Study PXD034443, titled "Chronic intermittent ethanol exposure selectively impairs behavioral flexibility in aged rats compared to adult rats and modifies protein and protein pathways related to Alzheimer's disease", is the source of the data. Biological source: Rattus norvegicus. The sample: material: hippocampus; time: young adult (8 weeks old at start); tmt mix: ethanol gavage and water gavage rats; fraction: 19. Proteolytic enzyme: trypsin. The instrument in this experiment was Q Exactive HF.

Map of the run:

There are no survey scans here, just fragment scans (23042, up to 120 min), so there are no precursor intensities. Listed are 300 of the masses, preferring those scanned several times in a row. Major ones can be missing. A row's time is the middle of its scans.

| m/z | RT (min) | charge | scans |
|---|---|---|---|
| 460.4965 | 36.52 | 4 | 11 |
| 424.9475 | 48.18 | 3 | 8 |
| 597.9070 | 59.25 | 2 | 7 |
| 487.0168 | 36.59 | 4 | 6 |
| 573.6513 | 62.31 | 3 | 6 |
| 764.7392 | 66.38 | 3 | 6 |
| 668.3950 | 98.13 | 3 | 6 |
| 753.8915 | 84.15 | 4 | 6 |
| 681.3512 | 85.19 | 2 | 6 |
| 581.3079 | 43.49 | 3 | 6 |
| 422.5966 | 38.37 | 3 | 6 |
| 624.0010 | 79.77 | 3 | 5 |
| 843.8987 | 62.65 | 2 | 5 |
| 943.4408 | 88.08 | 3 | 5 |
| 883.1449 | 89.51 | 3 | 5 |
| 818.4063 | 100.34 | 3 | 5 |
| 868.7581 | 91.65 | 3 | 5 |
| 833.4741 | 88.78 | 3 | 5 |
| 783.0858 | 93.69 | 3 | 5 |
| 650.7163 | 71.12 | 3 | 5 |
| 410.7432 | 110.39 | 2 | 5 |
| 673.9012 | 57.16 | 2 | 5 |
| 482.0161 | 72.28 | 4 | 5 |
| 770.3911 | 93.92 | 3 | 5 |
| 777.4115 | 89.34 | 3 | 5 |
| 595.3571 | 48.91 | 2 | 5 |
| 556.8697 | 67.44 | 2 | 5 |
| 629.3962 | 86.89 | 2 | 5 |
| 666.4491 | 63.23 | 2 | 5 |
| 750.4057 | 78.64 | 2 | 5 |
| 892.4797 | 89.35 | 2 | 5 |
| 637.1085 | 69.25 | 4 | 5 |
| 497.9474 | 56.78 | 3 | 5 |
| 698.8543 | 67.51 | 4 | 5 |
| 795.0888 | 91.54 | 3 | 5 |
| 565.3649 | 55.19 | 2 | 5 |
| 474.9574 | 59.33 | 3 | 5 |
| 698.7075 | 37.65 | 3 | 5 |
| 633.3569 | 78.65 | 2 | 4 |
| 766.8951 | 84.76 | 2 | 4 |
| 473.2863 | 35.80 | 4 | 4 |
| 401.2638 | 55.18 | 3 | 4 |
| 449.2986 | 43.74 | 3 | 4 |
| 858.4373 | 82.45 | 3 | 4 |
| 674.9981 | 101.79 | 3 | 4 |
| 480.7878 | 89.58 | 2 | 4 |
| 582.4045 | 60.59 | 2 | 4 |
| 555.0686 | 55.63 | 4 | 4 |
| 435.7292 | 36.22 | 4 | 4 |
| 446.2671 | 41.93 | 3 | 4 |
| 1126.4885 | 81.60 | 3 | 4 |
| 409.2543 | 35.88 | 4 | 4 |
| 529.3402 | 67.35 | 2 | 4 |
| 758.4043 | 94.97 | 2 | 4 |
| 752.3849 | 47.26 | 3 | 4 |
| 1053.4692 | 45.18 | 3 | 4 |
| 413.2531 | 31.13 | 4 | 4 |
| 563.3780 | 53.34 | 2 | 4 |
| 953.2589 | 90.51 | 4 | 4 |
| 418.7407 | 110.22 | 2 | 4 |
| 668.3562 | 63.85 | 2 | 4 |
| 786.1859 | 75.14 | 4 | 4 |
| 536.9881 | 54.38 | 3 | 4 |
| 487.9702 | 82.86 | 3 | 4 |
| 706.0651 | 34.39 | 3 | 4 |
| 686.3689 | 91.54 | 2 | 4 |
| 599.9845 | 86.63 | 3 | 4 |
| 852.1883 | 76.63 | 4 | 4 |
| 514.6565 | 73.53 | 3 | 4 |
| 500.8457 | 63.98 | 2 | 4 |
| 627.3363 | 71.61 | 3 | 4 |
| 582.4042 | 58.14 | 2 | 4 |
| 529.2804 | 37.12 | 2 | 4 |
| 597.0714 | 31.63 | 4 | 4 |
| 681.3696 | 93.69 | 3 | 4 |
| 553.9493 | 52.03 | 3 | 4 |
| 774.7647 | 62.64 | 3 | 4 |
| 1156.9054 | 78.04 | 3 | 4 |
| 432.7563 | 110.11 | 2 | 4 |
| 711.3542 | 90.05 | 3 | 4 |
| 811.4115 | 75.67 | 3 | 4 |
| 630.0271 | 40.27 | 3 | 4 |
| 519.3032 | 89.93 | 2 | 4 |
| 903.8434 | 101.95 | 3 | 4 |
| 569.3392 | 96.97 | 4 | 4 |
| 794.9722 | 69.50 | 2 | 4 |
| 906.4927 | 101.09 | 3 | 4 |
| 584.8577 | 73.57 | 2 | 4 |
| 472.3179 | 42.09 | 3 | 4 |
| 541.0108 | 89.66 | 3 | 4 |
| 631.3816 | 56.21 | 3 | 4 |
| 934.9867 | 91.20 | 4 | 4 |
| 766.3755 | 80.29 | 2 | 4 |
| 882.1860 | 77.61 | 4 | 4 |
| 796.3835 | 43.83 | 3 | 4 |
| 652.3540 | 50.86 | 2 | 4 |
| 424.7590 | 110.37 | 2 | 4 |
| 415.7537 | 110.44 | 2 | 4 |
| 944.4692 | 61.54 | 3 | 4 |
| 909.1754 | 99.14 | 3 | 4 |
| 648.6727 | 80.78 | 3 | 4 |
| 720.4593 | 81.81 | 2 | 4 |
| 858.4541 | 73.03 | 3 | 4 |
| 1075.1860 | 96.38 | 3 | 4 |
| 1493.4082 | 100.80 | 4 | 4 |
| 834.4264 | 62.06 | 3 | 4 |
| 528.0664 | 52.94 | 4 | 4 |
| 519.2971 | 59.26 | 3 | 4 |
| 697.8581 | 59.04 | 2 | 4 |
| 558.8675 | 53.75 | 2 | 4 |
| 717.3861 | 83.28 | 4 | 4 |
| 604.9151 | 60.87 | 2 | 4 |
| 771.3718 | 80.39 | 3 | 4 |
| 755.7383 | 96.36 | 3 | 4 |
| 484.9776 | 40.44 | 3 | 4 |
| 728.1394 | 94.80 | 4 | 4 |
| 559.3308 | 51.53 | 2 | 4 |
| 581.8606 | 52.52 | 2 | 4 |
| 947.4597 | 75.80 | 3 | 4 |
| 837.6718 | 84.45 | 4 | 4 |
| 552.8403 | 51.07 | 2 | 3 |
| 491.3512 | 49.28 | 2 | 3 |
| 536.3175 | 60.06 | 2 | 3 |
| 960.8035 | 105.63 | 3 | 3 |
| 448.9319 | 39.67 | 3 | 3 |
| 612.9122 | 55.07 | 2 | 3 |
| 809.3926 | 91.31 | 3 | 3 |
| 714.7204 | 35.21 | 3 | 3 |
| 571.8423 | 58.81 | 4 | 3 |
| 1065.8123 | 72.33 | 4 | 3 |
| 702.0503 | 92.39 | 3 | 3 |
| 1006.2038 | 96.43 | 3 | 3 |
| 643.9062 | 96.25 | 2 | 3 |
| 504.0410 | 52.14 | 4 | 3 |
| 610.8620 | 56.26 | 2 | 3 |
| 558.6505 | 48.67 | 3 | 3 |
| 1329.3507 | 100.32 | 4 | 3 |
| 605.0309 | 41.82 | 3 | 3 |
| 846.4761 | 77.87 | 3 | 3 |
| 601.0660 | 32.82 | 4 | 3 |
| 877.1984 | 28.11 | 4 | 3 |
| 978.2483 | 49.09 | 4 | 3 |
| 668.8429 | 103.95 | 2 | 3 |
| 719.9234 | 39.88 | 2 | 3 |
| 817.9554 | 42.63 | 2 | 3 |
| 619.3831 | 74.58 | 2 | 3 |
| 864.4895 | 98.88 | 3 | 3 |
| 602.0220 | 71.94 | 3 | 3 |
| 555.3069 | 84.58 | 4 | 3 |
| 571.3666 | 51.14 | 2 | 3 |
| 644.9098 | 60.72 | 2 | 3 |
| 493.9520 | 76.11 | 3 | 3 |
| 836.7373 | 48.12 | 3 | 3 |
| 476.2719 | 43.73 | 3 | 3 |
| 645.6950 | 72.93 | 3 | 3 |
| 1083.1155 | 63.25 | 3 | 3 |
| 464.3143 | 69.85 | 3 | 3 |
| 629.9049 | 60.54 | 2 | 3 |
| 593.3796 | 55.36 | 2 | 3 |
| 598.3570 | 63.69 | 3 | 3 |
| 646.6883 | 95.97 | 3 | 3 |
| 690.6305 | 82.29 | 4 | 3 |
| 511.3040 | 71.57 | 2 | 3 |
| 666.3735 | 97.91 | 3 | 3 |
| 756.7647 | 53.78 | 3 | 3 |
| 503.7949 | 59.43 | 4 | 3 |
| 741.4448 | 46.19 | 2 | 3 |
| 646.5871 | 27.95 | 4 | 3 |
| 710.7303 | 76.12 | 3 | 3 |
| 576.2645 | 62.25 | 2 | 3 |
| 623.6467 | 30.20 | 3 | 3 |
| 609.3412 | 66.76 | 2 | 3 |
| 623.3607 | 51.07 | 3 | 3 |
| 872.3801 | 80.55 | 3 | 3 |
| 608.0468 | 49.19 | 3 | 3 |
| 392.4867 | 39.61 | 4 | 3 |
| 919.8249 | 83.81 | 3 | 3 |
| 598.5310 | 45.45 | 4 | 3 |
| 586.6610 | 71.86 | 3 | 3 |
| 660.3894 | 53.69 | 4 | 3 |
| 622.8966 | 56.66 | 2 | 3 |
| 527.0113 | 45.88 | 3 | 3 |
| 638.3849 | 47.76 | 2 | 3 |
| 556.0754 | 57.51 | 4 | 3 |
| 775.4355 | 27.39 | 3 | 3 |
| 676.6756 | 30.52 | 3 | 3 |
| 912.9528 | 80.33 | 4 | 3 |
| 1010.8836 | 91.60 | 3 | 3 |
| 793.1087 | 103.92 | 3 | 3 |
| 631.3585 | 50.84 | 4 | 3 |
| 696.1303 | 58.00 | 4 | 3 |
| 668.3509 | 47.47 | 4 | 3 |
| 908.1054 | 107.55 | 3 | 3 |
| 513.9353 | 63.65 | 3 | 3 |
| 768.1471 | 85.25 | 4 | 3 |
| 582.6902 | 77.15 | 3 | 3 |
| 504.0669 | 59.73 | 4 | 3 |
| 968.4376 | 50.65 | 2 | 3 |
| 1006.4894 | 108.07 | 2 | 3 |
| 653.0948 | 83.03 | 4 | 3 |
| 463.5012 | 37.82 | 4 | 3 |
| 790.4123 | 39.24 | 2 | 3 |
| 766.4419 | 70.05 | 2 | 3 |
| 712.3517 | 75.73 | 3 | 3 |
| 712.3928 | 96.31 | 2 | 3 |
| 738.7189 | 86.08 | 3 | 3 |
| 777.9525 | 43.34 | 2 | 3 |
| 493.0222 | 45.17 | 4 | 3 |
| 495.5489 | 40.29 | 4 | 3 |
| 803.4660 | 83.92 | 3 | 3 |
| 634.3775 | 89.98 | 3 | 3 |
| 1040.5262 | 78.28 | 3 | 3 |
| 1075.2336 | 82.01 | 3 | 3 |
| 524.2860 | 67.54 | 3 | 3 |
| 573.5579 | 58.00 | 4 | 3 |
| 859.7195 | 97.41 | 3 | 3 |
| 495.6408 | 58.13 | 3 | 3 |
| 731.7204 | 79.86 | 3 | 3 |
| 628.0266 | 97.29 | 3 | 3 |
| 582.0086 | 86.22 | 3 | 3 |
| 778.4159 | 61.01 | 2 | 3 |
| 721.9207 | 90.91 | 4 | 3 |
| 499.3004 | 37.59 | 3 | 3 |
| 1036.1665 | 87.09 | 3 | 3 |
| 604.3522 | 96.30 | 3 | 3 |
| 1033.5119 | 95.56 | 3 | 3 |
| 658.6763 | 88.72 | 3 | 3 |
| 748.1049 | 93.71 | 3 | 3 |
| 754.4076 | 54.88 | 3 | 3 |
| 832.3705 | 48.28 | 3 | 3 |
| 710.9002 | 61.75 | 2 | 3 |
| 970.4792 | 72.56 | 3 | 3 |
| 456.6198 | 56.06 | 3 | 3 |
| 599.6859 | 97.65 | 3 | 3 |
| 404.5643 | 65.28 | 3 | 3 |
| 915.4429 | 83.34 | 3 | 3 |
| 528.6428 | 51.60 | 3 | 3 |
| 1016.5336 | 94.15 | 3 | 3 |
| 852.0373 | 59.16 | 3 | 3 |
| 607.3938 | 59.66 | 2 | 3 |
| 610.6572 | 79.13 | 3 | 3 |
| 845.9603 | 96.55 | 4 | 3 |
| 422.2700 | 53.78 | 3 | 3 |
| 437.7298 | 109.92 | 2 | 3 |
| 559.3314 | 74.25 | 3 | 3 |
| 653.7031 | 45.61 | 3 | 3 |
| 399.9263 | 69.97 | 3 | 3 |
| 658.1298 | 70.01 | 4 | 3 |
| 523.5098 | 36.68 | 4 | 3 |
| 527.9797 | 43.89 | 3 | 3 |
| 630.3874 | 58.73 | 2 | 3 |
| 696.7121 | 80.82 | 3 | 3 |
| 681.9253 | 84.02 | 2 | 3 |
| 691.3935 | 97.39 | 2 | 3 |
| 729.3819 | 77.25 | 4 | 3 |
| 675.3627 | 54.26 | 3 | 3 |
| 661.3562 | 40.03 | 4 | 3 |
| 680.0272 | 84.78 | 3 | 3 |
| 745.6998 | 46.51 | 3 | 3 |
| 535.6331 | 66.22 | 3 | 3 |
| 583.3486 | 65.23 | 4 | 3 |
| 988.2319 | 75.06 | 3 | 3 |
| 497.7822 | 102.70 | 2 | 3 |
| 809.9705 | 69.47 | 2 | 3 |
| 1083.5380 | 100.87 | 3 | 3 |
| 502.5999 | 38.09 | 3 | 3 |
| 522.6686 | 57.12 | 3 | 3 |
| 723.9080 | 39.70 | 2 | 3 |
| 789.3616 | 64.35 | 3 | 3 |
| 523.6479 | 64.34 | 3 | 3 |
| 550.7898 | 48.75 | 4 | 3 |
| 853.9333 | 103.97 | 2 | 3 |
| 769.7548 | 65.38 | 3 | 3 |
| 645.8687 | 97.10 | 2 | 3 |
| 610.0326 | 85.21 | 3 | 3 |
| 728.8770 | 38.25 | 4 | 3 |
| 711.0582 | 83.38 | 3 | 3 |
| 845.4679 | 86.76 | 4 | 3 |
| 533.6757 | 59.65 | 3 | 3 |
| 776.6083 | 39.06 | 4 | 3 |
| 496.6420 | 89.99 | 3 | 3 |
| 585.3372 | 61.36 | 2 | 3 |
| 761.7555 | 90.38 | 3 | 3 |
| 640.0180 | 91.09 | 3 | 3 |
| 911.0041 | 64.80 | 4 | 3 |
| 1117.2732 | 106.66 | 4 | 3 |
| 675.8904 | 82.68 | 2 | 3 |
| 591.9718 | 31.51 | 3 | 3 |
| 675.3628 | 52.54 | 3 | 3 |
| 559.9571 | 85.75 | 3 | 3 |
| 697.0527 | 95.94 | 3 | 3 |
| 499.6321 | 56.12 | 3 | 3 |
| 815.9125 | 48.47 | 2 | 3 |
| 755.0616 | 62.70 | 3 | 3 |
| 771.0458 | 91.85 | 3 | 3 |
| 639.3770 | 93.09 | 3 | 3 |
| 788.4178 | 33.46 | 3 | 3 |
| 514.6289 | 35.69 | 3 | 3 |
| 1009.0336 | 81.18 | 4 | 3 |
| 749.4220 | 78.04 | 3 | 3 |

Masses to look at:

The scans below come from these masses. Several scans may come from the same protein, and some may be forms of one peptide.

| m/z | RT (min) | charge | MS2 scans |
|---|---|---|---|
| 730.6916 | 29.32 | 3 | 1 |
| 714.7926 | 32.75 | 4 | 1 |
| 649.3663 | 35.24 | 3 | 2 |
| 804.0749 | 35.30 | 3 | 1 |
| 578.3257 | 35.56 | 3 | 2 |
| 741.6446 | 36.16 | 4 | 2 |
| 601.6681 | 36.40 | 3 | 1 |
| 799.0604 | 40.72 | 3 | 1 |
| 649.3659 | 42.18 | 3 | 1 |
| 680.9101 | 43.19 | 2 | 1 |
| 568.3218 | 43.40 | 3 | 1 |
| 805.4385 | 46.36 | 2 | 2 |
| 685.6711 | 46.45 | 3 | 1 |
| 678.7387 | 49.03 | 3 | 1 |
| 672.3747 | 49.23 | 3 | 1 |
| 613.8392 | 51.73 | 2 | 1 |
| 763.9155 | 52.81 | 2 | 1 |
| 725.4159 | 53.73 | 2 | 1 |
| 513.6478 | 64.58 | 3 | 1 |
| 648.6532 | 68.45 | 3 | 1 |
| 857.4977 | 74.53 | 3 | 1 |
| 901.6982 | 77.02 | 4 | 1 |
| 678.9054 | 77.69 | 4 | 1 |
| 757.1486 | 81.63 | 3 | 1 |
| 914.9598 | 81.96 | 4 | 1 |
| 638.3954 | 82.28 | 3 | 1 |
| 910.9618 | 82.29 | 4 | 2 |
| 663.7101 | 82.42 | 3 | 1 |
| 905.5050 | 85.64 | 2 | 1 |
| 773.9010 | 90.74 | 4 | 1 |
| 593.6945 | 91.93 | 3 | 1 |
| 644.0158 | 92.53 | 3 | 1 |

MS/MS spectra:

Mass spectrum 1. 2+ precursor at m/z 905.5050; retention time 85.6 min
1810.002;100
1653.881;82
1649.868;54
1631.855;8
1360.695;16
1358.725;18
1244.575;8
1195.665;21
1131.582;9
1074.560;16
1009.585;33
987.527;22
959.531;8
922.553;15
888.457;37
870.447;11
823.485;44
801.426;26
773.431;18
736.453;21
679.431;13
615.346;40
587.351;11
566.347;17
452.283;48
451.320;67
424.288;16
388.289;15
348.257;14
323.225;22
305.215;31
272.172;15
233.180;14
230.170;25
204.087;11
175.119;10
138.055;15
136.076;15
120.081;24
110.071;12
Potential peptides:
1. (+304.21)-FYWSVSGLDK(+304.21), probability 0.99
Peak assignments:
imm(F) 120.08
imm(Y) 136.08
tag ion 305.22
a(1) 424.29
y(1) 451.32
b(1) 452.28
y(2) 566.35
a(2) 587.35
b(2) 615.35
y(3) 679.43
y(4) 736.45
a(3) 773.43
b(3) 801.43
y(5) 823.49
b(4)-H2O 870.45
b(4) 888.46
y(6) 922.55
a(5) 959.53
b(5) 987.53
y(7) 1009.59
b(6) 1074.56
b(7) 1131.58
y(8) 1195.67
y(9) 1358.73
prec 1810.00

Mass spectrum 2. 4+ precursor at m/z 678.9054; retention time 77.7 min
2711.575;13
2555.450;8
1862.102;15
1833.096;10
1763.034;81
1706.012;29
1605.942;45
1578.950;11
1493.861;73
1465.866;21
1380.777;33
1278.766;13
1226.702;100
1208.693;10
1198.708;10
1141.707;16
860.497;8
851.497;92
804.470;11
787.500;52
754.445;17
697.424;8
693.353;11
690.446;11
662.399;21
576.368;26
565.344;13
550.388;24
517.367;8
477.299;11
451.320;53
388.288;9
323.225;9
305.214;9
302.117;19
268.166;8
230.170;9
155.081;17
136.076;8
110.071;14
Potential peptides:
1. (+304.21)-SWDTK(+304.21)PGLLVGVPGM(+15.99)VK(+304.21), probability 0.99
Peak assignments:
internal PG 155.08
internal PGL 268.17
internal PGM(+15.99) 302.12
tag ion 305.21
y(1) 451.32
y(2) 550.39
y(4)-CH4SO 690.45
b(3) 693.35
y(3) 697.42
y(4) 754.45
y(5)-CH4SO 787.50
y(5) 851.50
a(5) 1198.71
b(5)-H2O 1208.69
b(5) 1226.70
b(7) 1380.78
a(8) 1465.87
b(8) 1493.86
b(10) 1706.01
b(11) 1763.03
b(12) 1862.10

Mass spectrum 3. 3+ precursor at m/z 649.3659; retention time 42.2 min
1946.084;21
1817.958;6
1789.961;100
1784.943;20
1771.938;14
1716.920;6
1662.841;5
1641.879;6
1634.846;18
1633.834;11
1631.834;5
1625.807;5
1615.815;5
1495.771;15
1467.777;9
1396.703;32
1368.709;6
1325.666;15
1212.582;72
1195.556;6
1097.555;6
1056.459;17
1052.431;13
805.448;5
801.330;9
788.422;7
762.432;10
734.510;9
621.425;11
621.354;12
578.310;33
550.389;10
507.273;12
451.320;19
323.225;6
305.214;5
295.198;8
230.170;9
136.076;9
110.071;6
Potential peptides:
1. (+304.21)-SRQEYEDIAVK(+304.21), probability 0.99
Peak assignments:
imm(Y) 136.08
tag ion 305.21
y(1) 451.32
y(2) 550.39
y(3) 621.43
y(4) 734.51
b(4)-NH3 788.42
b(4) 805.45
b(6) 1097.56
b(7)-NH3 1195.56
b(7) 1212.58
b(8) 1325.67
a(9) 1368.71
b(9) 1396.70
a(10) 1467.78
b(10) 1495.77
prec 1946.08

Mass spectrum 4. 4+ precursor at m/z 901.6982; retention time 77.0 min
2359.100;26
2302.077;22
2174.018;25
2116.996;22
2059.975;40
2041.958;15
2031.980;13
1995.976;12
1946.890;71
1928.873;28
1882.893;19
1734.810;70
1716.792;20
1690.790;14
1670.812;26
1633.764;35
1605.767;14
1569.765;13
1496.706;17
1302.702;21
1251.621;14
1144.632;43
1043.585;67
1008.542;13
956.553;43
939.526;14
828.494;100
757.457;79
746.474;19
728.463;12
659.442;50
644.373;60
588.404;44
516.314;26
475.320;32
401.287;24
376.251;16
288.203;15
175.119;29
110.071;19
Potential peptides:
1. (+304.21)-AVLASM(+15.99)DNENMHTPDIGGQGTTSQAIQDIIR, probability 0.99
Peak assignments:
imm(H) 110.07
y(1) 175.12
y(2) 288.20
b(1) 376.25
y(3) 401.29
b(2) 475.32
y(4) 516.31
b(3) 588.40
y(5) 644.37
b(4) 659.44
b(5)-H2O 728.46
b(5) 746.47
y(6) 757.46
y(7) 828.49
y(8)-NH3 939.53
y(8) 956.55
b(7) 1008.54
y(9) 1043.59
y(10) 1144.63
b(9) 1251.62
y(12) 1302.70
b(11) 1496.71
b(12)-CH4SO 1569.77
y(30)-H2O++ 1605.77
b(12) 1633.76
b(13)-CH4SO 1670.81
b(13)-H2O 1716.79
b(13) 1734.81
b(15)-CH4SO 1882.89
b(15)-H2O 1928.87
b(15) 1946.89
b(16)-CH4SO 1995.98
a(16) 2031.98
b(16)-H2O 2041.96
b(16) 2059.98
b(17) 2117.00
b(18) 2174.02
b(19) 2302.08
b(20) 2359.10

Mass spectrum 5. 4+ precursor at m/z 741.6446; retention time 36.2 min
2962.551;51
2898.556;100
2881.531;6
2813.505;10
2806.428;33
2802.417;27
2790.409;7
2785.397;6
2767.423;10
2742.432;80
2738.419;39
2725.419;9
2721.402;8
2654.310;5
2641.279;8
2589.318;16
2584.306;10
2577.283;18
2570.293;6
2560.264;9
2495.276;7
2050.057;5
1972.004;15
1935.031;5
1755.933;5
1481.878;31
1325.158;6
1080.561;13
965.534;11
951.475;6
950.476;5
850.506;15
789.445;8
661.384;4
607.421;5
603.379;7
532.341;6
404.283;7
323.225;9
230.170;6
Potential peptides:
1. (+304.21)-VQAM(+15.99)QISEK(+304.21)EDDDNEK(+304.21)R, probability 0.90
Peak assignments:
b(1) 404.28
b(2) 532.34
b(3) 603.38
y(2) 607.42
y(4) 850.51
y(5) 965.53
y(6) 1080.56
b(12)-CH4SO 1935.03
b(13)-CH4SO 2050.06
y(16) 2560.26

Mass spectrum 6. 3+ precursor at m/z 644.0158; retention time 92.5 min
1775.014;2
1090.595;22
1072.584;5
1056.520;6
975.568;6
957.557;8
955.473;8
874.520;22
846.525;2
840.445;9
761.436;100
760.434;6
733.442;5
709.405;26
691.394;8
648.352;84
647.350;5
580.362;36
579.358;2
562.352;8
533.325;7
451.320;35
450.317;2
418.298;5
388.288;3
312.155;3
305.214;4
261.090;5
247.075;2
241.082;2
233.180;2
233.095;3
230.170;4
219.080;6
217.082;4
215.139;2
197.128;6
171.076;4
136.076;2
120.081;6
Potential peptides:
1. (+304.21)-LDDILTDMEEK(+304.21), probability 0.99
Peak assignments:
internal LT-H2O 197.13
internal LT 215.14
internal TD 217.08
internal DM-CO 219.08
internal ME-CO 233.10
internal DM 247.08
internal ME 261.09
tag ion 305.21
b(1) 418.30
y(1) 451.32
b(2) 533.33
y(2)-H2O 562.35
y(2) 580.36
b(3) 648.35
y(3)-H2O 691.39
y(3) 709.41
a(4) 733.44
b(4) 761.44
y(4) 840.45
a(5) 846.53
b(5) 874.52
y(5) 955.47
b(6)-H2O 957.56
b(6) 975.57
y(6) 1056.52
b(7)-H2O 1072.58
b(7) 1090.60

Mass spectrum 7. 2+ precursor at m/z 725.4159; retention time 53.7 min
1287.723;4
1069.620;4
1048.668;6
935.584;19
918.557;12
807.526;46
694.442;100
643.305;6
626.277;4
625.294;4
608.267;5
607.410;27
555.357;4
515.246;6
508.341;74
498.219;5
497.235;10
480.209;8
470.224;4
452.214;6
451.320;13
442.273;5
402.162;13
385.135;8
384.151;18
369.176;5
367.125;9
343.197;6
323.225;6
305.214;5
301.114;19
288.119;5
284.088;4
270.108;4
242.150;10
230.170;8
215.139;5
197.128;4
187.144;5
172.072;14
Potential peptides:
1. NGETLQISVGK(+304.21), probability 0.99
Peak assignments:
b(2) 172.07
internal TL-CO 187.14
internal TL-H2O 197.13
internal TL 215.14
internal LQ 242.15
internal GET-H2O 270.11
b(3)-NH3 284.09
internal GET 288.12
b(3) 301.11
tag ion 305.21
internal TLQ 343.20
b(4)-H2O 384.15
b(4)-NH3 385.14
b(4) 402.16
y(1) 451.32
b(5)-H2O 497.24
b(5)-NH3 498.22
y(2) 508.34
b(5) 515.25
y(3) 607.41
b(6)-H2O 625.29
b(6)-NH3 626.28
b(6) 643.31
y(4) 694.44
y(5) 807.53
y(6)-NH3 918.56
y(6) 935.58
y(7) 1048.67

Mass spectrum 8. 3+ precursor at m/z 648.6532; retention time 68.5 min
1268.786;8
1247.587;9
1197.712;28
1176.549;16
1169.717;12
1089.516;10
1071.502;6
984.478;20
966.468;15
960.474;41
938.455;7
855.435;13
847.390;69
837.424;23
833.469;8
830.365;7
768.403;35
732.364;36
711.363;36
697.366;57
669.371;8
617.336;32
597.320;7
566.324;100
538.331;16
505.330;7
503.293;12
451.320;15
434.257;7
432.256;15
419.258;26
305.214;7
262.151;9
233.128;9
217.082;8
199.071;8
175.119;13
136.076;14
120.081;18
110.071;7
Potential peptides:
1. (+304.21)-NFMASELDDNAGLSR, probability 0.99
Peak assignments:
imm(F) 120.08
y(1) 175.12
internal SE-H2O 199.07
internal SE 217.08
y(2) 262.15
tag ion 305.21
b(1) 419.26
y(4) 432.26
y(5) 503.29
a(2) 538.33
b(2) 566.32
y(6) 617.34
a(3) 669.37
b(3) 697.37
y(7) 732.36
b(4) 768.40
y(8)-NH3 830.37
b(5)-H2O 837.42
y(8) 847.39
b(5) 855.44
y(9) 960.47
b(6)-H2O 966.47
b(6) 984.48
y(10)-H2O 1071.50
y(10) 1089.52
y(11) 1176.55
y(12) 1247.59

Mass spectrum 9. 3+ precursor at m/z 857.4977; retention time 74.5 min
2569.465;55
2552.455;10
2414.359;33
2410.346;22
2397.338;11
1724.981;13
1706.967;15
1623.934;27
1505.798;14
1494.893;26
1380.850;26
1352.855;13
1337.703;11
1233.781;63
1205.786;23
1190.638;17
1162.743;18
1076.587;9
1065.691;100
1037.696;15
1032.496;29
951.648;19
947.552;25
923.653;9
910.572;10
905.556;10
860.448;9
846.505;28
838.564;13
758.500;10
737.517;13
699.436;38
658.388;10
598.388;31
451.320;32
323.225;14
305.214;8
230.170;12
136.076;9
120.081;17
Potential peptides:
1. (+304.21)-K(+304.21)TLNPAFNETFTFK(+304.21), probability 0.99
Peak assignments:
imm(F) 120.08
tag ion 305.21
y(1) 451.32
y(2) 598.39
y(3) 699.44
b(1) 737.52
b(2) 838.56
y(4) 846.51
a(3) 923.65
y(5) 947.55
b(3) 951.65
a(4) 1037.70
b(4) 1065.69
y(6) 1076.59
b(5) 1162.74
y(7) 1190.64
a(6) 1205.79
b(6) 1233.78
y(8) 1337.70
a(7) 1352.86
b(7) 1380.85
b(8) 1494.89
y(10) 1505.80
b(9) 1623.93
b(10)-H2O 1706.97
b(10) 1724.98

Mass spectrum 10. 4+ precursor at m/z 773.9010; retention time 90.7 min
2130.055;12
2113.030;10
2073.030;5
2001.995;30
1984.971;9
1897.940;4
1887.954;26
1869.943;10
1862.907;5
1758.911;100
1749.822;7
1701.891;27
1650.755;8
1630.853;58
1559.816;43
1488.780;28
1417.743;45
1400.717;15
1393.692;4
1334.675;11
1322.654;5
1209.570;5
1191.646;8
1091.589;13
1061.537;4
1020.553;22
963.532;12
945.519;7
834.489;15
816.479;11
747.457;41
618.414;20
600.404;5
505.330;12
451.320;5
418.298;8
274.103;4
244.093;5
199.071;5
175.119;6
Potential peptides:
1. (+304.21)-LSLESEGANEGAAAAPELSALEEAFRR, probability 0.99
Peak assignments:
y(1) 175.12
internal NE 244.09
internal SEG 274.10
b(1) 418.30
b(2) 505.33
b(3)-H2O 600.40
b(3) 618.41
b(4) 747.46
b(5)-H2O 816.48
b(5) 834.49
b(6)-H2O 945.52
b(6) 963.53
b(7) 1020.55
y(9)-NH3 1061.54
b(8) 1091.59
y(10) 1191.65
b(10) 1334.68
y(12)-NH3 1400.72
y(12) 1417.74
y(13) 1488.78
y(14) 1559.82
y(15) 1630.85
y(16) 1701.89
y(17) 1758.91
y(18)-H2O 1869.94
y(18) 1887.95
y(19)-NH3 1984.97
y(19) 2002.00
y(20) 2073.03
y(21)-NH3 2113.03
y(21) 2130.06

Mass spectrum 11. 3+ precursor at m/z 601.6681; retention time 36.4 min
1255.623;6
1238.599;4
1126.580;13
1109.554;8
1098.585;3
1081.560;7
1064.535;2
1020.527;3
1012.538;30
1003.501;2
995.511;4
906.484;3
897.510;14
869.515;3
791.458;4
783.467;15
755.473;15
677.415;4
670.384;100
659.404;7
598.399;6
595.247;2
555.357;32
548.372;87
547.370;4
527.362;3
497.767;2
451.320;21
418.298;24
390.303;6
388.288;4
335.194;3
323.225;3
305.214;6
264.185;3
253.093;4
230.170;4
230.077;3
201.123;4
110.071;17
Potential peptides:
1. (+304.21)-IHDINDNEPK(+304.21), probability 0.99
Peak assignments:
imm(H) 110.07
internal ND 230.08
internal HD 253.09
tag ion 305.21
a(1) 390.30
b(1) 418.30
y(1) 451.32
b(6)-H2O++ 497.77
a(2) 527.36
y(2) 548.37
b(2) 555.36
y(3)-H2O 659.40
b(3) 670.38
y(3) 677.42
a(4) 755.47
b(4) 783.47
y(4) 791.46
a(5) 869.52
b(5) 897.51
y(5) 906.48
b(6)-NH3 995.51
y(6)-NH3 1003.50
b(6) 1012.54
y(6) 1020.53
a(7) 1098.59
b(7)-NH3 1109.55
b(7) 1126.58
b(8)-NH3 1238.60
b(8) 1255.62

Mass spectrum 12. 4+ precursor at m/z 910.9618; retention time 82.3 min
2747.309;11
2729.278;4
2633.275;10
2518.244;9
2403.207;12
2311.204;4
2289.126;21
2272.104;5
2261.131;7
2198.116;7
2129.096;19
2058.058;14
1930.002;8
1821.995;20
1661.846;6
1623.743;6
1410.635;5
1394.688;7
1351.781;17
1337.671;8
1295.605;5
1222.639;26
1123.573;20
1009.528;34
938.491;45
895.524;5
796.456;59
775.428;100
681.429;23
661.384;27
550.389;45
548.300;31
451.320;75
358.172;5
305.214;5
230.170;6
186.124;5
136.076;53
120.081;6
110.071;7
Potential peptides:
1. (+304.21)-GADINYANVDGLTALHQAC(+57.02)IDDNVDMVK(+304.21), probability 0.99
Peak assignments:
imm(H) 110.07
imm(Y) 136.08
tag ion 305.21
y(1) 451.32
b(3) 548.30
y(2) 550.39
b(4) 661.38
y(3) 681.43
b(5) 775.43
y(4) 796.46
y(5) 895.52
b(6) 938.49
b(7) 1009.53
b(8) 1123.57
b(9) 1222.64
b(10) 1337.67
b(11) 1394.69
b(14)-H2O 1661.85
b(16) 1930.00
b(17) 2058.06
b(18) 2129.10
a(19) 2261.13
b(19)-NH3 2272.10
b(19) 2289.13
y(20) 2518.24
b(23)-NH3 2729.28

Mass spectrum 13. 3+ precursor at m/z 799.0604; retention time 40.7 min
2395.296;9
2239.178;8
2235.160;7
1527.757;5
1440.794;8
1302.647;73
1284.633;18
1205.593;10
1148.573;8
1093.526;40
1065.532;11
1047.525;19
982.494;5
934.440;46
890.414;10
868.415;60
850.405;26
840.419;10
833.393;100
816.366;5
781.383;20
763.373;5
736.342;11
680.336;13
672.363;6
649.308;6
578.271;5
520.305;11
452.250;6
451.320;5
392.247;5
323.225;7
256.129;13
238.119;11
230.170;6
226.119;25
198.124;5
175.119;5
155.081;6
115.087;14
Potential peptides:
1. (+304.21)-SQC(+57.02)TSPQPGTITPSASGC(+57.02)VR, probability 0.99
Peak assignments:
internal PG 155.08
y(1) 175.12
internal PQ-CO 198.12
internal PQ 226.12
internal PGT-H2O 238.12
internal PGT 256.13
b(1) 392.25
b(2) 520.31
y(5) 578.27
y(6) 649.31
b(3) 680.34
y(7) 736.34
b(4)-H2O 763.37
b(4) 781.38
y(8)-NH3 816.37
y(8) 833.39
a(5) 840.42
b(5)-H2O 850.41
b(5) 868.42
y(9) 934.44
y(10) 1047.53
a(7) 1065.53
b(7) 1093.53
y(11) 1148.57
y(12) 1205.59
y(13)-H2O 1284.63
y(13) 1302.65
y(15) 1527.76

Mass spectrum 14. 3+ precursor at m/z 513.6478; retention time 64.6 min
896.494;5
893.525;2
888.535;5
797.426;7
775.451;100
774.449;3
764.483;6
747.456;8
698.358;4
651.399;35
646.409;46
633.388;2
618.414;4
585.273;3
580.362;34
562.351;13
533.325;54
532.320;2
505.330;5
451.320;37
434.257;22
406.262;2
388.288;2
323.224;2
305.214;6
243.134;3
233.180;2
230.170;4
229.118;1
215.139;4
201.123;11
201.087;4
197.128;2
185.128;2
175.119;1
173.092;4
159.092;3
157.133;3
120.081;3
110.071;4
Potential peptides:
1. (+304.21)-EVIEIAEK(+304.21), probability 0.99
Peak assignments:
internal IA-CO 157.13
internal AE-CO 173.09
internal IA 185.13
internal AE 201.09
internal IE-CO 215.14
internal IE 243.13
tag ion 305.21
a(1) 406.26
b(1) 434.26
y(1) 451.32
a(2) 505.33
b(2) 533.33
y(2)-H2O 562.35
y(2) 580.36
a(3) 618.41
y(3)-H2O 633.39
b(3) 646.41
y(3) 651.40
y(4)-NH3 747.46
y(4) 764.48
b(4) 775.45
b(5) 888.54
y(5) 893.53

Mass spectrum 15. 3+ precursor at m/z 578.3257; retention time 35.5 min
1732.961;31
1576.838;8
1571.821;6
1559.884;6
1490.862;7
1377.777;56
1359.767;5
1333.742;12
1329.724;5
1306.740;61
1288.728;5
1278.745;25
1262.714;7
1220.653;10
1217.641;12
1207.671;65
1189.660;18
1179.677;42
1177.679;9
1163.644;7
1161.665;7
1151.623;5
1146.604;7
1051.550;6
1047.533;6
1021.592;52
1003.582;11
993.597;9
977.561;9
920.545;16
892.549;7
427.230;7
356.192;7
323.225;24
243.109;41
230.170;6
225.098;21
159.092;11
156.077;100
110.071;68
Potential peptides: unassigned

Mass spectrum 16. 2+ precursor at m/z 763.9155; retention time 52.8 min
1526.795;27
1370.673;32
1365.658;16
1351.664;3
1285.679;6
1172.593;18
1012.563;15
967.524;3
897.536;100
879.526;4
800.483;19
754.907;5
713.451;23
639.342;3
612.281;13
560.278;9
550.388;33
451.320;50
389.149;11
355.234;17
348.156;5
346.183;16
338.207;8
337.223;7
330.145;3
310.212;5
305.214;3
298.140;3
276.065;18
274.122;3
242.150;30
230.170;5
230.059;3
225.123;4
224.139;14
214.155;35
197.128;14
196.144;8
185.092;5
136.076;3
Potential peptides:
1. QLIC(+57.02)DPSYVK(+304.21), probability 0.99
Peak assignments:
imm(Y) 136.08
internal PS 185.09
a(2) 214.16
b(2)-H2O 224.14
b(2)-NH3 225.12
b(2) 242.15
internal IC(+57.02) 274.12
internal C(+57.02)D 276.07
tag ion 305.21
internal PSY-H2O 330.15
b(3)-H2O 337.22
b(3)-NH3 338.21
internal PSY 348.16
b(3) 355.23
internal IC(+57.02)D 389.15
y(1) 451.32
y(2) 550.39
b(5)-H2O 612.28
y(3) 713.45
prec-H2O++ 754.91
y(4) 800.48
y(5)-H2O 879.53
y(5) 897.54
y(6) 1012.56
y(7) 1172.59
y(8) 1285.68

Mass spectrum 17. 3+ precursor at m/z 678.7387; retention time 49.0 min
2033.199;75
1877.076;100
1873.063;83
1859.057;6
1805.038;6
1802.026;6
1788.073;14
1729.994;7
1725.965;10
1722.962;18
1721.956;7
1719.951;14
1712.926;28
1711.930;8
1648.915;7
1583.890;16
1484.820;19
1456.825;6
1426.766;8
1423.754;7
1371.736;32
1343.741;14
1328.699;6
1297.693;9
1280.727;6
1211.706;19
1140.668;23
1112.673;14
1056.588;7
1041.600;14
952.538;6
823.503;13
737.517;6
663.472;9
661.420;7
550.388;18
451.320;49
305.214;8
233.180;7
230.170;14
Potential peptides:
1. (+304.21)-K(+304.21)C(+57.02)SGVAC(+57.02)LVK(+304.21), probability 0.99
Peak assignments:
tag ion 305.21
y(1) 451.32
y(2) 550.39
y(3) 663.47
b(1) 737.52
y(4) 823.50
b(4) 1041.60
a(5) 1112.67
b(5) 1140.67
b(6) 1211.71
y(9) 1297.69
a(7) 1343.74
b(7) 1371.74
a(8) 1456.83
b(8) 1484.82
b(9) 1583.89

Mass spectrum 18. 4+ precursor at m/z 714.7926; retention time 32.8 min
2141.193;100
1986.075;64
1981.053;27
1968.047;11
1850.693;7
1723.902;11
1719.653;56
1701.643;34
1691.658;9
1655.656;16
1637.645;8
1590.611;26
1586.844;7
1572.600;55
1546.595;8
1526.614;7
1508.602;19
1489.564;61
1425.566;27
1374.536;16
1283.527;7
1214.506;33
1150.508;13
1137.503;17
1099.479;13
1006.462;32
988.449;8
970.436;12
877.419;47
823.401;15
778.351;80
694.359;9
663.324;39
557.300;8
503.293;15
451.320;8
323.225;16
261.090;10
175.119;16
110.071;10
Potential peptides:
1. (+304.21)-HDHEM(+15.99)EDC(+57.02)DTEMEVDC(+57.02)SQLR, probability 0.99
Peak assignments:
imm(H) 110.07
y(1) 175.12
internal EM 261.09
y(4) 503.29
b(2) 557.30
y(5) 663.32
b(3) 694.36
y(6) 778.35
b(4) 823.40
y(7) 877.42
b(5) 970.44
y(8)-H2O 988.45
y(8) 1006.46
b(6) 1099.48
y(9) 1137.50
b(7)-CH4SO 1150.51
b(7) 1214.51
b(8) 1374.54
b(9)-CH4SO 1425.57
b(9) 1489.56
b(10)-CH4SO 1526.61
b(10)-H2O 1572.60
b(10) 1590.61
b(11)-CH4SO 1655.66
a(11) 1691.66
b(11)-H2O 1701.64
b(11) 1719.65
b(12) 1850.69

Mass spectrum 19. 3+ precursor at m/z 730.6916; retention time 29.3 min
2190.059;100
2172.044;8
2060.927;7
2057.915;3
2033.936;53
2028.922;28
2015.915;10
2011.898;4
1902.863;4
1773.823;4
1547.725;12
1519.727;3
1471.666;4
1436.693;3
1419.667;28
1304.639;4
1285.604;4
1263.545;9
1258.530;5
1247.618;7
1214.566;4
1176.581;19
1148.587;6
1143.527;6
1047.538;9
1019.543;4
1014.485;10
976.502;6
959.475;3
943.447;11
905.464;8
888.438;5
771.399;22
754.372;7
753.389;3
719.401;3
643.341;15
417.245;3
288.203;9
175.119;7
Potential peptides:
1. (+304.21)-REEGEAAEAGDQPEELR, probability 0.99
Peak assignments:
y(1) 175.12
y(2) 288.20
y(3) 417.25
y(5) 643.34
b(3) 719.40
y(6)-H2O 753.39
y(6)-NH3 754.37
y(6) 771.40
b(5)-NH3 888.44
b(5) 905.46
y(8) 943.45
b(6)-NH3 959.48
b(6) 976.50
y(9) 1014.49
a(7) 1019.54
b(7) 1047.54
y(10) 1143.53
a(8) 1148.59
b(8) 1176.58
y(11) 1214.57
b(9) 1247.62
y(12) 1285.60
b(10) 1304.64
b(11) 1419.67
y(14) 1471.67
a(12) 1519.73
b(12) 1547.73
b(14) 1773.82
b(15) 1902.86
prec 2190.06

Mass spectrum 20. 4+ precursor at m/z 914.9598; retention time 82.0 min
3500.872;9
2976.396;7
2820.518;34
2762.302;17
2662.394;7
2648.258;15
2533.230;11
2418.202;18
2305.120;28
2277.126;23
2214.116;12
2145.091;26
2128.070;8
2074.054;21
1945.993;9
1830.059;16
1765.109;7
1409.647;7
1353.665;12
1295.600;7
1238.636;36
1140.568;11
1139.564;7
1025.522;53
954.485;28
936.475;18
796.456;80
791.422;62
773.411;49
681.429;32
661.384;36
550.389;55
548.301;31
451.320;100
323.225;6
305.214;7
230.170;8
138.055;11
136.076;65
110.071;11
Relative to scan 12, this peptide measures about 15.99 Da heavier. The peaks in common include scan 12's b(3), b(4), y(1), y(2), y(3) and y(4). Moved by the same mass: that scan's b(16) to 1945.99, b(17) to 2074.05, b(18) to 2145.09, b(19) to 2305.12.
Potential peptides:
1. (+304.21)-GADINYANVDGLTALH(+15.99)QAC(+57.02)IDDNVDMVK(+304.21), probability 0.99
Peak assignments:
imm(H) 110.07
imm(Y) 136.08
tag ion 305.21
y(1) 451.32
b(3) 548.30
y(2) 550.39
b(4) 661.38
y(3) 681.43
y(4) 796.46
b(16) 1945.99
b(17) 2074.05
b(18)-NH3 2128.07
b(18) 2145.09
a(19) 2277.13
b(19) 2305.12
b(20) 2418.20
b(21) 2533.23
b(22) 2648.26
b(23) 2762.30
b(25) 2976.40

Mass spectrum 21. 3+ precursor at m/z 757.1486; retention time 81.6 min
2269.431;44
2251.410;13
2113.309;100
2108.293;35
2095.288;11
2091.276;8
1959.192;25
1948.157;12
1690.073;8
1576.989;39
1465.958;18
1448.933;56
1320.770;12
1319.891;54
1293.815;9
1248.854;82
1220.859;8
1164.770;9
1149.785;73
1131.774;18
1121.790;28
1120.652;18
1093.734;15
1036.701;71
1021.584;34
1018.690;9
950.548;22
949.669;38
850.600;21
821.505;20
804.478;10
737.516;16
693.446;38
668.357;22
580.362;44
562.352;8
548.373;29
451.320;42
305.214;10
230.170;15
Potential peptides:
1. (+304.21)-K(+304.21)LVSIVAEQLEK(+304.21), probability 0.99
Peak assignments:
tag ion 305.21
y(1) 451.32
y(2)-H2O 562.35
y(2) 580.36
y(3) 693.45
b(1) 737.52
y(4)-NH3 804.48
y(4) 821.51
b(2) 850.60
b(3) 949.67
y(5) 950.55
b(4)-H2O 1018.69
y(6) 1021.58
b(4) 1036.70
y(7) 1120.65
a(5) 1121.79
b(5)-H2O 1131.77
b(5) 1149.79
a(6) 1220.86
b(6) 1248.85
b(7) 1319.89
y(9) 1320.77
b(8) 1448.93
b(9) 1576.99
b(10) 1690.07
prec 2269.43

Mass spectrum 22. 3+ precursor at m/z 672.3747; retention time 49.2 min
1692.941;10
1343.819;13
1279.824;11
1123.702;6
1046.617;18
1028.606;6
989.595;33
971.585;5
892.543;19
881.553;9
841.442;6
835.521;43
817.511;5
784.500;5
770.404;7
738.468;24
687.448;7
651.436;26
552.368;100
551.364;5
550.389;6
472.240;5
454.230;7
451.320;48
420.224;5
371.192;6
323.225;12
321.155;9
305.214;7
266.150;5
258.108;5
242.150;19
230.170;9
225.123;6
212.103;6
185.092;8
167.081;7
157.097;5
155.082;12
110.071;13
Potential peptides:
1. LQETLGQAGAGPGPSVTK(+304.21), probability 0.99
Peak assignments:
internal GP 155.08
internal PS-CO 157.10
internal PS-H2O 167.08
internal PS 185.09
internal GPG 212.10
b(2)-NH3 225.12
b(2) 242.15
internal QE 258.11
tag ion 305.21
b(3) 371.19
y(1) 451.32
b(4)-H2O 454.23
b(4) 472.24
y(2) 552.37
y(3) 651.44
y(4) 738.47
b(7) 770.40
y(5)-H2O 817.51
y(5) 835.52
b(8) 841.44
y(6) 892.54
y(7)-H2O 971.59
y(7) 989.60
y(8)-H2O 1028.61
y(8) 1046.62

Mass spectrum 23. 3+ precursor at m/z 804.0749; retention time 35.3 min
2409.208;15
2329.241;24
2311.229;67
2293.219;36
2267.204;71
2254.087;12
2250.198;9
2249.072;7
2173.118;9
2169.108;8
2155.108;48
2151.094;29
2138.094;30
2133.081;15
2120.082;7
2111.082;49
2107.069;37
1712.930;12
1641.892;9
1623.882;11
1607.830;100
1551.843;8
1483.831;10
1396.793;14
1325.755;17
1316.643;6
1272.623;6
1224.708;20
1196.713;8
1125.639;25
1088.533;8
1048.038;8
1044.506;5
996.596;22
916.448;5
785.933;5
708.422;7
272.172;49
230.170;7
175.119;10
Potential peptides:
1. (+304.21)-K(+304.21)GSDEVTASSAATGTS(+79.97)PR, probability 0.90
Peak assignments:
y(1) 175.12
y(2) 272.17
b(10)++ 785.93
y(10)-H3PO4 916.45
b(4) 996.60
y(12)-H3PO4 1088.53
b(5) 1125.64
a(6) 1196.71
b(6) 1224.71
y(14)-H3PO4 1316.64
b(7) 1325.76
b(8) 1396.79
b(9) 1483.83
b(11)-H2O 1623.88
b(11) 1641.89
b(12) 1712.93

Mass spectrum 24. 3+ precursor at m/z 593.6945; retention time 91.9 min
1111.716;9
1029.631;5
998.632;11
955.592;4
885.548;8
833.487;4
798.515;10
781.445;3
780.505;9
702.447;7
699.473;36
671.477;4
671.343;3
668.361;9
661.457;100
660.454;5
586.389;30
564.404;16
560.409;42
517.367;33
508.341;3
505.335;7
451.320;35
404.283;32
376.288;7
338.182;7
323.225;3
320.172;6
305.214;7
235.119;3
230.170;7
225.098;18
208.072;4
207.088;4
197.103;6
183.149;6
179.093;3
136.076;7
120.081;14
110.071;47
Potential peptides:
1. (+304.21)-VIC(+47.98)ILSHPIK(+304.21), probability 0.90
Peak assignments:
imm(H) 110.07
internal SH-CO 197.10
internal SH-H2O 207.09
internal SH 225.10
internal HP 235.12
tag ion 305.21
internal LSH-H2O 320.17
internal LSH 338.18
a(1) 376.29
b(1) 404.28
y(1) 451.32
b(2) 517.37
y(2) 564.40
y(3) 661.46
b(3) 668.36
y(4)-H2O 780.51
b(4) 781.45
y(4) 798.52
y(5) 885.55
y(6) 998.63
y(7) 1111.72

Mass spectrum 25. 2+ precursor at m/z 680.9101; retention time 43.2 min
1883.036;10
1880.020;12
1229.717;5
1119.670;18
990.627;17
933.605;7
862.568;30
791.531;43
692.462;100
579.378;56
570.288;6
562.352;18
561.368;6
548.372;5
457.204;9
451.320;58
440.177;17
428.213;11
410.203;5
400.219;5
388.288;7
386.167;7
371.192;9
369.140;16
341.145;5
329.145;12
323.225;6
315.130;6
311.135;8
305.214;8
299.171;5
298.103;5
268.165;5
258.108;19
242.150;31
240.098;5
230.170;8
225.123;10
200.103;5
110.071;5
Potential peptides:
1. IQEGAAVLQK(+304.21), probability 0.99
Peak assignments:
internal GAA 200.10
b(2)-NH3 225.12
internal QE-H2O 240.10
b(2) 242.15
internal QE 258.11
internal GAAV 299.17
tag ion 305.21
internal QEG 315.13
internal EGAA 329.15
b(3) 371.19
internal QEGA 386.17
a(4) 400.22
b(4)-H2O 410.20
b(4) 428.21
y(1) 451.32
y(2)-H2O 561.37
y(2)-NH3 562.35
b(6) 570.29
y(2) 579.38
y(3) 692.46
y(4) 791.53
y(5) 862.57
y(6) 933.61
y(7) 990.63
y(8) 1119.67
y(9)-H2O 1229.72

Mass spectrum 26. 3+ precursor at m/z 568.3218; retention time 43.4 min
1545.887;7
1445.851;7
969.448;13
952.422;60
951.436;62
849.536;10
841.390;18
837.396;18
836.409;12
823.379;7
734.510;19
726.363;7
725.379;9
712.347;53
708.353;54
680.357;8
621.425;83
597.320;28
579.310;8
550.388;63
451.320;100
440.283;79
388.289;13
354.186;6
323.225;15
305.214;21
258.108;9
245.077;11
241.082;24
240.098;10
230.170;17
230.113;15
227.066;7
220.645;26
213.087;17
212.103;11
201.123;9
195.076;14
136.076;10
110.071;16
Compared with scan 3, the neutral mass is about 243.13 Da lighter. Shared peaks include that scan's y(1), y(2), y(3) and y(4). Moved by the same mass: scan 3's b(7) to 969.45 (b(5) here).
Potential peptides:
1. (+304.21)-QEYEDIAVK(+304.21), probability 0.99
Peak assignments:
imm(Y) 136.08
internal ED-H2O 227.07
internal ED 245.08
tag ion 305.21
y(1) 451.32
y(2) 550.39
y(3) 621.43
b(3)-NH3 708.35
b(3) 725.38
y(4) 734.51
b(4)-H2O 836.41
b(4)-NH3 837.40
y(5) 849.54
b(5)-H2O 951.44
b(5)-NH3 952.42
b(5) 969.45

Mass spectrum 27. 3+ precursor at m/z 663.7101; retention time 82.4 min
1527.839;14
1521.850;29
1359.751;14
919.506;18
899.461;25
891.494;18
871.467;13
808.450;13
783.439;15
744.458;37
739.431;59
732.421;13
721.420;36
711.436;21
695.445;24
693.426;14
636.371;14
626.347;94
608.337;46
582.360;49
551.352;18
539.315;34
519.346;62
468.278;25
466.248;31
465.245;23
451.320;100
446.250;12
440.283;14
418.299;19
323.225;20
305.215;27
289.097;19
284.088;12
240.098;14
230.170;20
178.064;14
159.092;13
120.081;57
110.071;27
Potential peptides:
1. (+304.21)-LTPQM(+15.99)FQQLMK(+304.21), probability 0.99
Peak assignments:
imm(F) 120.08
tag ion 305.22
b(1) 418.30
y(1) 451.32
b(2) 519.35
y(2) 582.36
y(3) 695.45
b(4) 744.46
b(5) 891.49

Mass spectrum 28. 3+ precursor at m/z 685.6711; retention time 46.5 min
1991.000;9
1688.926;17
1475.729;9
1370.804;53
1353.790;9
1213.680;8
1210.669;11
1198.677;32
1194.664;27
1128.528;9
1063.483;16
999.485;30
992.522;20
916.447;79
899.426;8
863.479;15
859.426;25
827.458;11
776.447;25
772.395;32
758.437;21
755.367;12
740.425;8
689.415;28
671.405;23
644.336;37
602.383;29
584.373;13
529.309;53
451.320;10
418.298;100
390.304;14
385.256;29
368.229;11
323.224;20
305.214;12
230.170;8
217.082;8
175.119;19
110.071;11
Potential peptides:
1. (+304.21)-LPSSSSEM(+15.99)GSQDGSPLR, probability 0.99
Peak assignments:
y(1) 175.12
internal SE 217.08
tag ion 305.21
y(3)-NH3 368.23
y(3) 385.26
a(1) 390.30
b(1) 418.30
y(5) 529.31
b(3)-H2O 584.37
b(3) 602.38
y(6) 644.34
b(4)-H2O 671.41
b(4) 689.42
y(7)-NH3 755.37
b(5)-H2O 758.44
y(7) 772.40
b(5) 776.45
y(8) 859.43
b(6) 863.48
y(9)-NH3 899.43
y(9) 916.45
b(7) 992.52
y(10)-CH4SO 999.49
y(10) 1063.48
y(11)-CH4SO 1128.53

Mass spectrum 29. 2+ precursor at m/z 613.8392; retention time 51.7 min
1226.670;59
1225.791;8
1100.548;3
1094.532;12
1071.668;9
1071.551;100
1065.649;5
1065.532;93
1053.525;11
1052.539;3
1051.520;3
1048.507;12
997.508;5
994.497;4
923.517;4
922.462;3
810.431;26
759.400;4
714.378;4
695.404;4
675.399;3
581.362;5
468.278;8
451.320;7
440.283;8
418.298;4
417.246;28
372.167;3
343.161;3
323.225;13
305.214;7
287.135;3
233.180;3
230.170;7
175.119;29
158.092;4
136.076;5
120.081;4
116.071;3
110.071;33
Potential peptides:
1. (+304.21)-YLNDLER, probability 0.99
Peak assignments:
imm(Y) 136.08
y(1)-NH3 158.09
y(1) 175.12
y(2)-NH3 287.14
tag ion 305.21
internal LND 343.16
y(3) 417.25
a(1) 440.28
b(1) 468.28
b(2) 581.36
b(3) 695.40
y(6) 759.40
b(4) 810.43
b(5) 923.52
prec 1226.67

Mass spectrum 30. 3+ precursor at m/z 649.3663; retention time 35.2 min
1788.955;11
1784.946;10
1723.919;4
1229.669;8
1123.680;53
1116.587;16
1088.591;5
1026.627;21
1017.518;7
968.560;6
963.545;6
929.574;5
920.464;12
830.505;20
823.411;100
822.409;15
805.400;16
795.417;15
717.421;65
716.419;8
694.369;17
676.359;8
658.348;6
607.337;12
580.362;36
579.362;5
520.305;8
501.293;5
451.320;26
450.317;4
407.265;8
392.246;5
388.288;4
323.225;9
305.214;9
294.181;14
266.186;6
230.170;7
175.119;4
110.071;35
Potential peptides:
1. (+304.21)-SQSSEPPVIHEK(+304.21), probability 0.99
Peak assignments:
imm(H) 110.07
internal PPV 294.18
tag ion 305.21
b(1) 392.25
internal PPVI 407.27
y(1) 451.32
b(2) 520.31
y(2) 580.36
b(3) 607.34
b(4)-H2O 676.36
b(4) 694.37
y(3) 717.42
a(5) 795.42
b(5)-H2O 805.40
b(5) 823.41
y(4) 830.51
b(6) 920.46
y(5) 929.57
b(7) 1017.52
y(6) 1026.63
a(8) 1088.59
b(8) 1116.59
y(7) 1123.68
b(9) 1229.67

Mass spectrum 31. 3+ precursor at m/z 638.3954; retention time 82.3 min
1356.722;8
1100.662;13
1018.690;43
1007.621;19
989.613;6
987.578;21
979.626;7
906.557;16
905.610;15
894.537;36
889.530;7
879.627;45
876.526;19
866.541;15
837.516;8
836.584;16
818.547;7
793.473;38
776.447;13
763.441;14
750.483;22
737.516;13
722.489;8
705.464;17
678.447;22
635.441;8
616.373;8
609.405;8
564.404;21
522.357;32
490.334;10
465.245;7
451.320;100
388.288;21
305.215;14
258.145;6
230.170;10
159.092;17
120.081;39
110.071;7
Potential peptides:
1. K(+304.21)GFLSGLLDNIK(+304.21), probability 0.65
2. (+304.21)-KGFLSGLLDNIK(+304.21), probability 0.35
Positional isomers that this scan does not fully resolve.
Peak assignments (first sequence):
imm(F) 120.08
internal LSG 258.15
tag ion 305.22
y(1) 451.32
b(2) 490.33
y(2) 564.40
a(3) 609.41
y(3) 678.45
a(4) 722.49
b(4) 750.48
y(4)-NH3 776.45
y(4) 793.47
b(5) 837.52
a(6) 866.54
b(6)-H2O 876.53
y(5)-NH3 889.53
b(6) 894.54
y(5) 906.56
a(7) 979.63
b(7)-H2O 989.61
b(7) 1007.62

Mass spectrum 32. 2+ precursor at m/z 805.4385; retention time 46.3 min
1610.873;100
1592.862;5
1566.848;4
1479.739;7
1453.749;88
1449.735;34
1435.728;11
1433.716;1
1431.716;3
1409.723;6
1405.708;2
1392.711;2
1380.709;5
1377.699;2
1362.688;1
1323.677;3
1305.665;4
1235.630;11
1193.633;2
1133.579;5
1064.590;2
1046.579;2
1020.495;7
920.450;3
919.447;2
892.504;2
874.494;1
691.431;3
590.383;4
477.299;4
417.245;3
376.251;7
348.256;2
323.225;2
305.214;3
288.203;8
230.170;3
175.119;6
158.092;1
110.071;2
Potential peptides:
1. (+304.21)-ATLTGGSATEELR, probability 0.99
Peak assignments:
y(1)-NH3 158.09
y(1) 175.12
y(2) 288.20
tag ion 305.21
a(1) 348.26
b(1) 376.25
y(3) 417.25
b(2) 477.30
b(3) 590.38
b(4) 691.43
b(7)-H2O 874.49
b(7) 892.50
y(9) 919.45
y(10) 1020.50
b(9)-H2O 1046.58
b(9) 1064.59
y(11) 1133.58
b(10) 1193.63

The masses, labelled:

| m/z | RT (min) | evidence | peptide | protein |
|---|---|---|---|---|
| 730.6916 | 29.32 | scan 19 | (+304.21)-REEGEAAEAGDQPEELR | Ptpn23 |
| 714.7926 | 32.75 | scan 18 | (+304.21)-HDHEM(+15.99)EDC(+57.02)DTEMEVDC(+57.02)SQLR | Ranbp9 |
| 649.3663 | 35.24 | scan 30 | (+304.21)-SQSSEPPVIHEK(+304.21) | Cast |
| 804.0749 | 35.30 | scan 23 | (+304.21)-K(+304.21)GSDEVTASSAATGTS(+79.97)PR | Cast |
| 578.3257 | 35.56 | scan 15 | unknown | - |
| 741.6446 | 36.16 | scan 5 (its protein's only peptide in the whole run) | (+304.21)-VQAM(+15.99)QISEK(+304.21)EDDDNEK(+304.21)R | Cdv3 (rests on one peptide) |
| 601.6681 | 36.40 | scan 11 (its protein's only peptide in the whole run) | (+304.21)-IHDINDNEPK(+304.21) | Cdh9 (rests on one peptide) |
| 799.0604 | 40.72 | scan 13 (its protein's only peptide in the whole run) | (+304.21)-SQC(+57.02)TSPQPGTITPSASGC(+57.02)VR | Stox2 (rests on one peptide) |
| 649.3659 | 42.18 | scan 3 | (+304.21)-SRQEYEDIAVK(+304.21) | Ogt |
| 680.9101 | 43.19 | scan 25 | IQEGAAVLQK(+304.21) | Arf4 |
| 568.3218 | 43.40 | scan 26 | (+304.21)-QEYEDIAVK(+304.21) | Ogt |
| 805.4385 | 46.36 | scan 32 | (+304.21)-ATLTGGSATEELR | Sorcs3 |
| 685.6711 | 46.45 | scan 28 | (+304.21)-LPSSSSEM(+15.99)GSQDGSPLR | Ggt7 |
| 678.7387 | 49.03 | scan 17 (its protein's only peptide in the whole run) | (+304.21)-K(+304.21)C(+57.02)SGVAC(+57.02)LVK(+304.21) | Wasl (rests on one peptide) |
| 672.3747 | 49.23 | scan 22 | LQETLGQAGAGPGPSVTK(+304.21) | Ptpn23 |
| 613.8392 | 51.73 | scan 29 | (+304.21)-YLNDLER | Gnai2 (or a close relative) |
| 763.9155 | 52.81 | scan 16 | QLIC(+57.02)DPSYVK(+304.21) | Gdi2 |
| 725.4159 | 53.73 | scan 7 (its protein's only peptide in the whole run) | NGETLQISVGK(+304.21) | Tmx4 (rests on one peptide) |
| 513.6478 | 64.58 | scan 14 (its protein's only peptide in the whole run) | (+304.21)-EVIEIAEK(+304.21) | Phyh (rests on one peptide) |
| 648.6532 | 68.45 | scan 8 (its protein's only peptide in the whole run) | (+304.21)-NFMASELDDNAGLSR | Adgrb3 (rests on one peptide) |
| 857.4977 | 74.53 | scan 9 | (+304.21)-K(+304.21)TLNPAFNETFTFK(+304.21) | Syt2 |
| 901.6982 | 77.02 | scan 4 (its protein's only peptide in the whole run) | (+304.21)-AVLASM(+15.99)DNENMHTPDIGGQGTTSQAIQDIIR | Idh3g (rests on one peptide) |
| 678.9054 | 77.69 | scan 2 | (+304.21)-SWDTK(+304.21)PGLLVGVPGM(+15.99)VK(+304.21) | Ggt7 |
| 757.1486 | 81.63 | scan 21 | (+304.21)-K(+304.21)LVSIVAEQLEK(+304.21) | Ogt |
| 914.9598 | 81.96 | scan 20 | (+304.21)-GADINYANVDGLTALH(+15.99)QAC(+57.02)IDDNVDMVK(+304.21) | Ppp1r12a |
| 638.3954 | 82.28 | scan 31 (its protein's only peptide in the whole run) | K(+304.21)GFLSGLLDNIK(+304.21) (site uncertain) | Timm44 (rests on one peptide) |
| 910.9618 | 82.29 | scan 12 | (+304.21)-GADINYANVDGLTALHQAC(+57.02)IDDNVDMVK(+304.21) | Ppp1r12a |
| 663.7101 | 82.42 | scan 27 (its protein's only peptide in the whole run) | (+304.21)-LTPQM(+15.99)FQQLMK(+304.21) | Eif4g1 (rests on one peptide) |
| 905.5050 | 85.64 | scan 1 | (+304.21)-FYWSVSGLDK(+304.21) | Sorcs3 |
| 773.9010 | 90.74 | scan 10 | (+304.21)-LSLESEGANEGAAAAPELSALEEAFRR | Tppp |
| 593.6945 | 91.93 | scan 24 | (+304.21)-VIC(+47.98)ILSHPIK(+304.21) | Gdi2 |
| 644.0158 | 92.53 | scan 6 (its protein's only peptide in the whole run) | (+304.21)-LDDILTDMEEK(+304.21) | Phykpl (rests on one peptide) |

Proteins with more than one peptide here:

- Scans 1 and 32: 2 peptides of VPS10 domain-containing receptor SorCS3 (Sorcs3, D4A2I9). These scans cover residues 167-179 and 338-347 of its 1219 residues.
- Scans 2 and 28: 2 peptides of Glutathione hydrolase 7 (Ggt7, Q99MZ4). These scans cover residues 70-86 and 221-237 of its 662 residues.
- Scans 3, 21 and 26: 3 peptides of UDP-N-acetylglucosamine--peptide N-acetylglucosaminyltransferase 110 kDa subunit (Ogt, P56558). These scans cover residues 478-489 and 962-972 of its 1036 residues.
- Scans 16 and 24: 2 peptides of Rab GDP dissociation inhibitor beta (Gdi2, P50399). These scans cover residues 279-288 and 300-309 of its 445 residues.
- Scans 19 and 22: 2 peptides of Tyrosine-protein phosphatase non-receptor type 23 (Ptpn23, O88902). These scans cover residues 298-315 and 558-574 of its 1499 residues.
- Scans 23 and 30: 2 peptides of Calpastatin (Cast, P27321). These scans cover residues 42-59 and 75-86 of its 713 residues.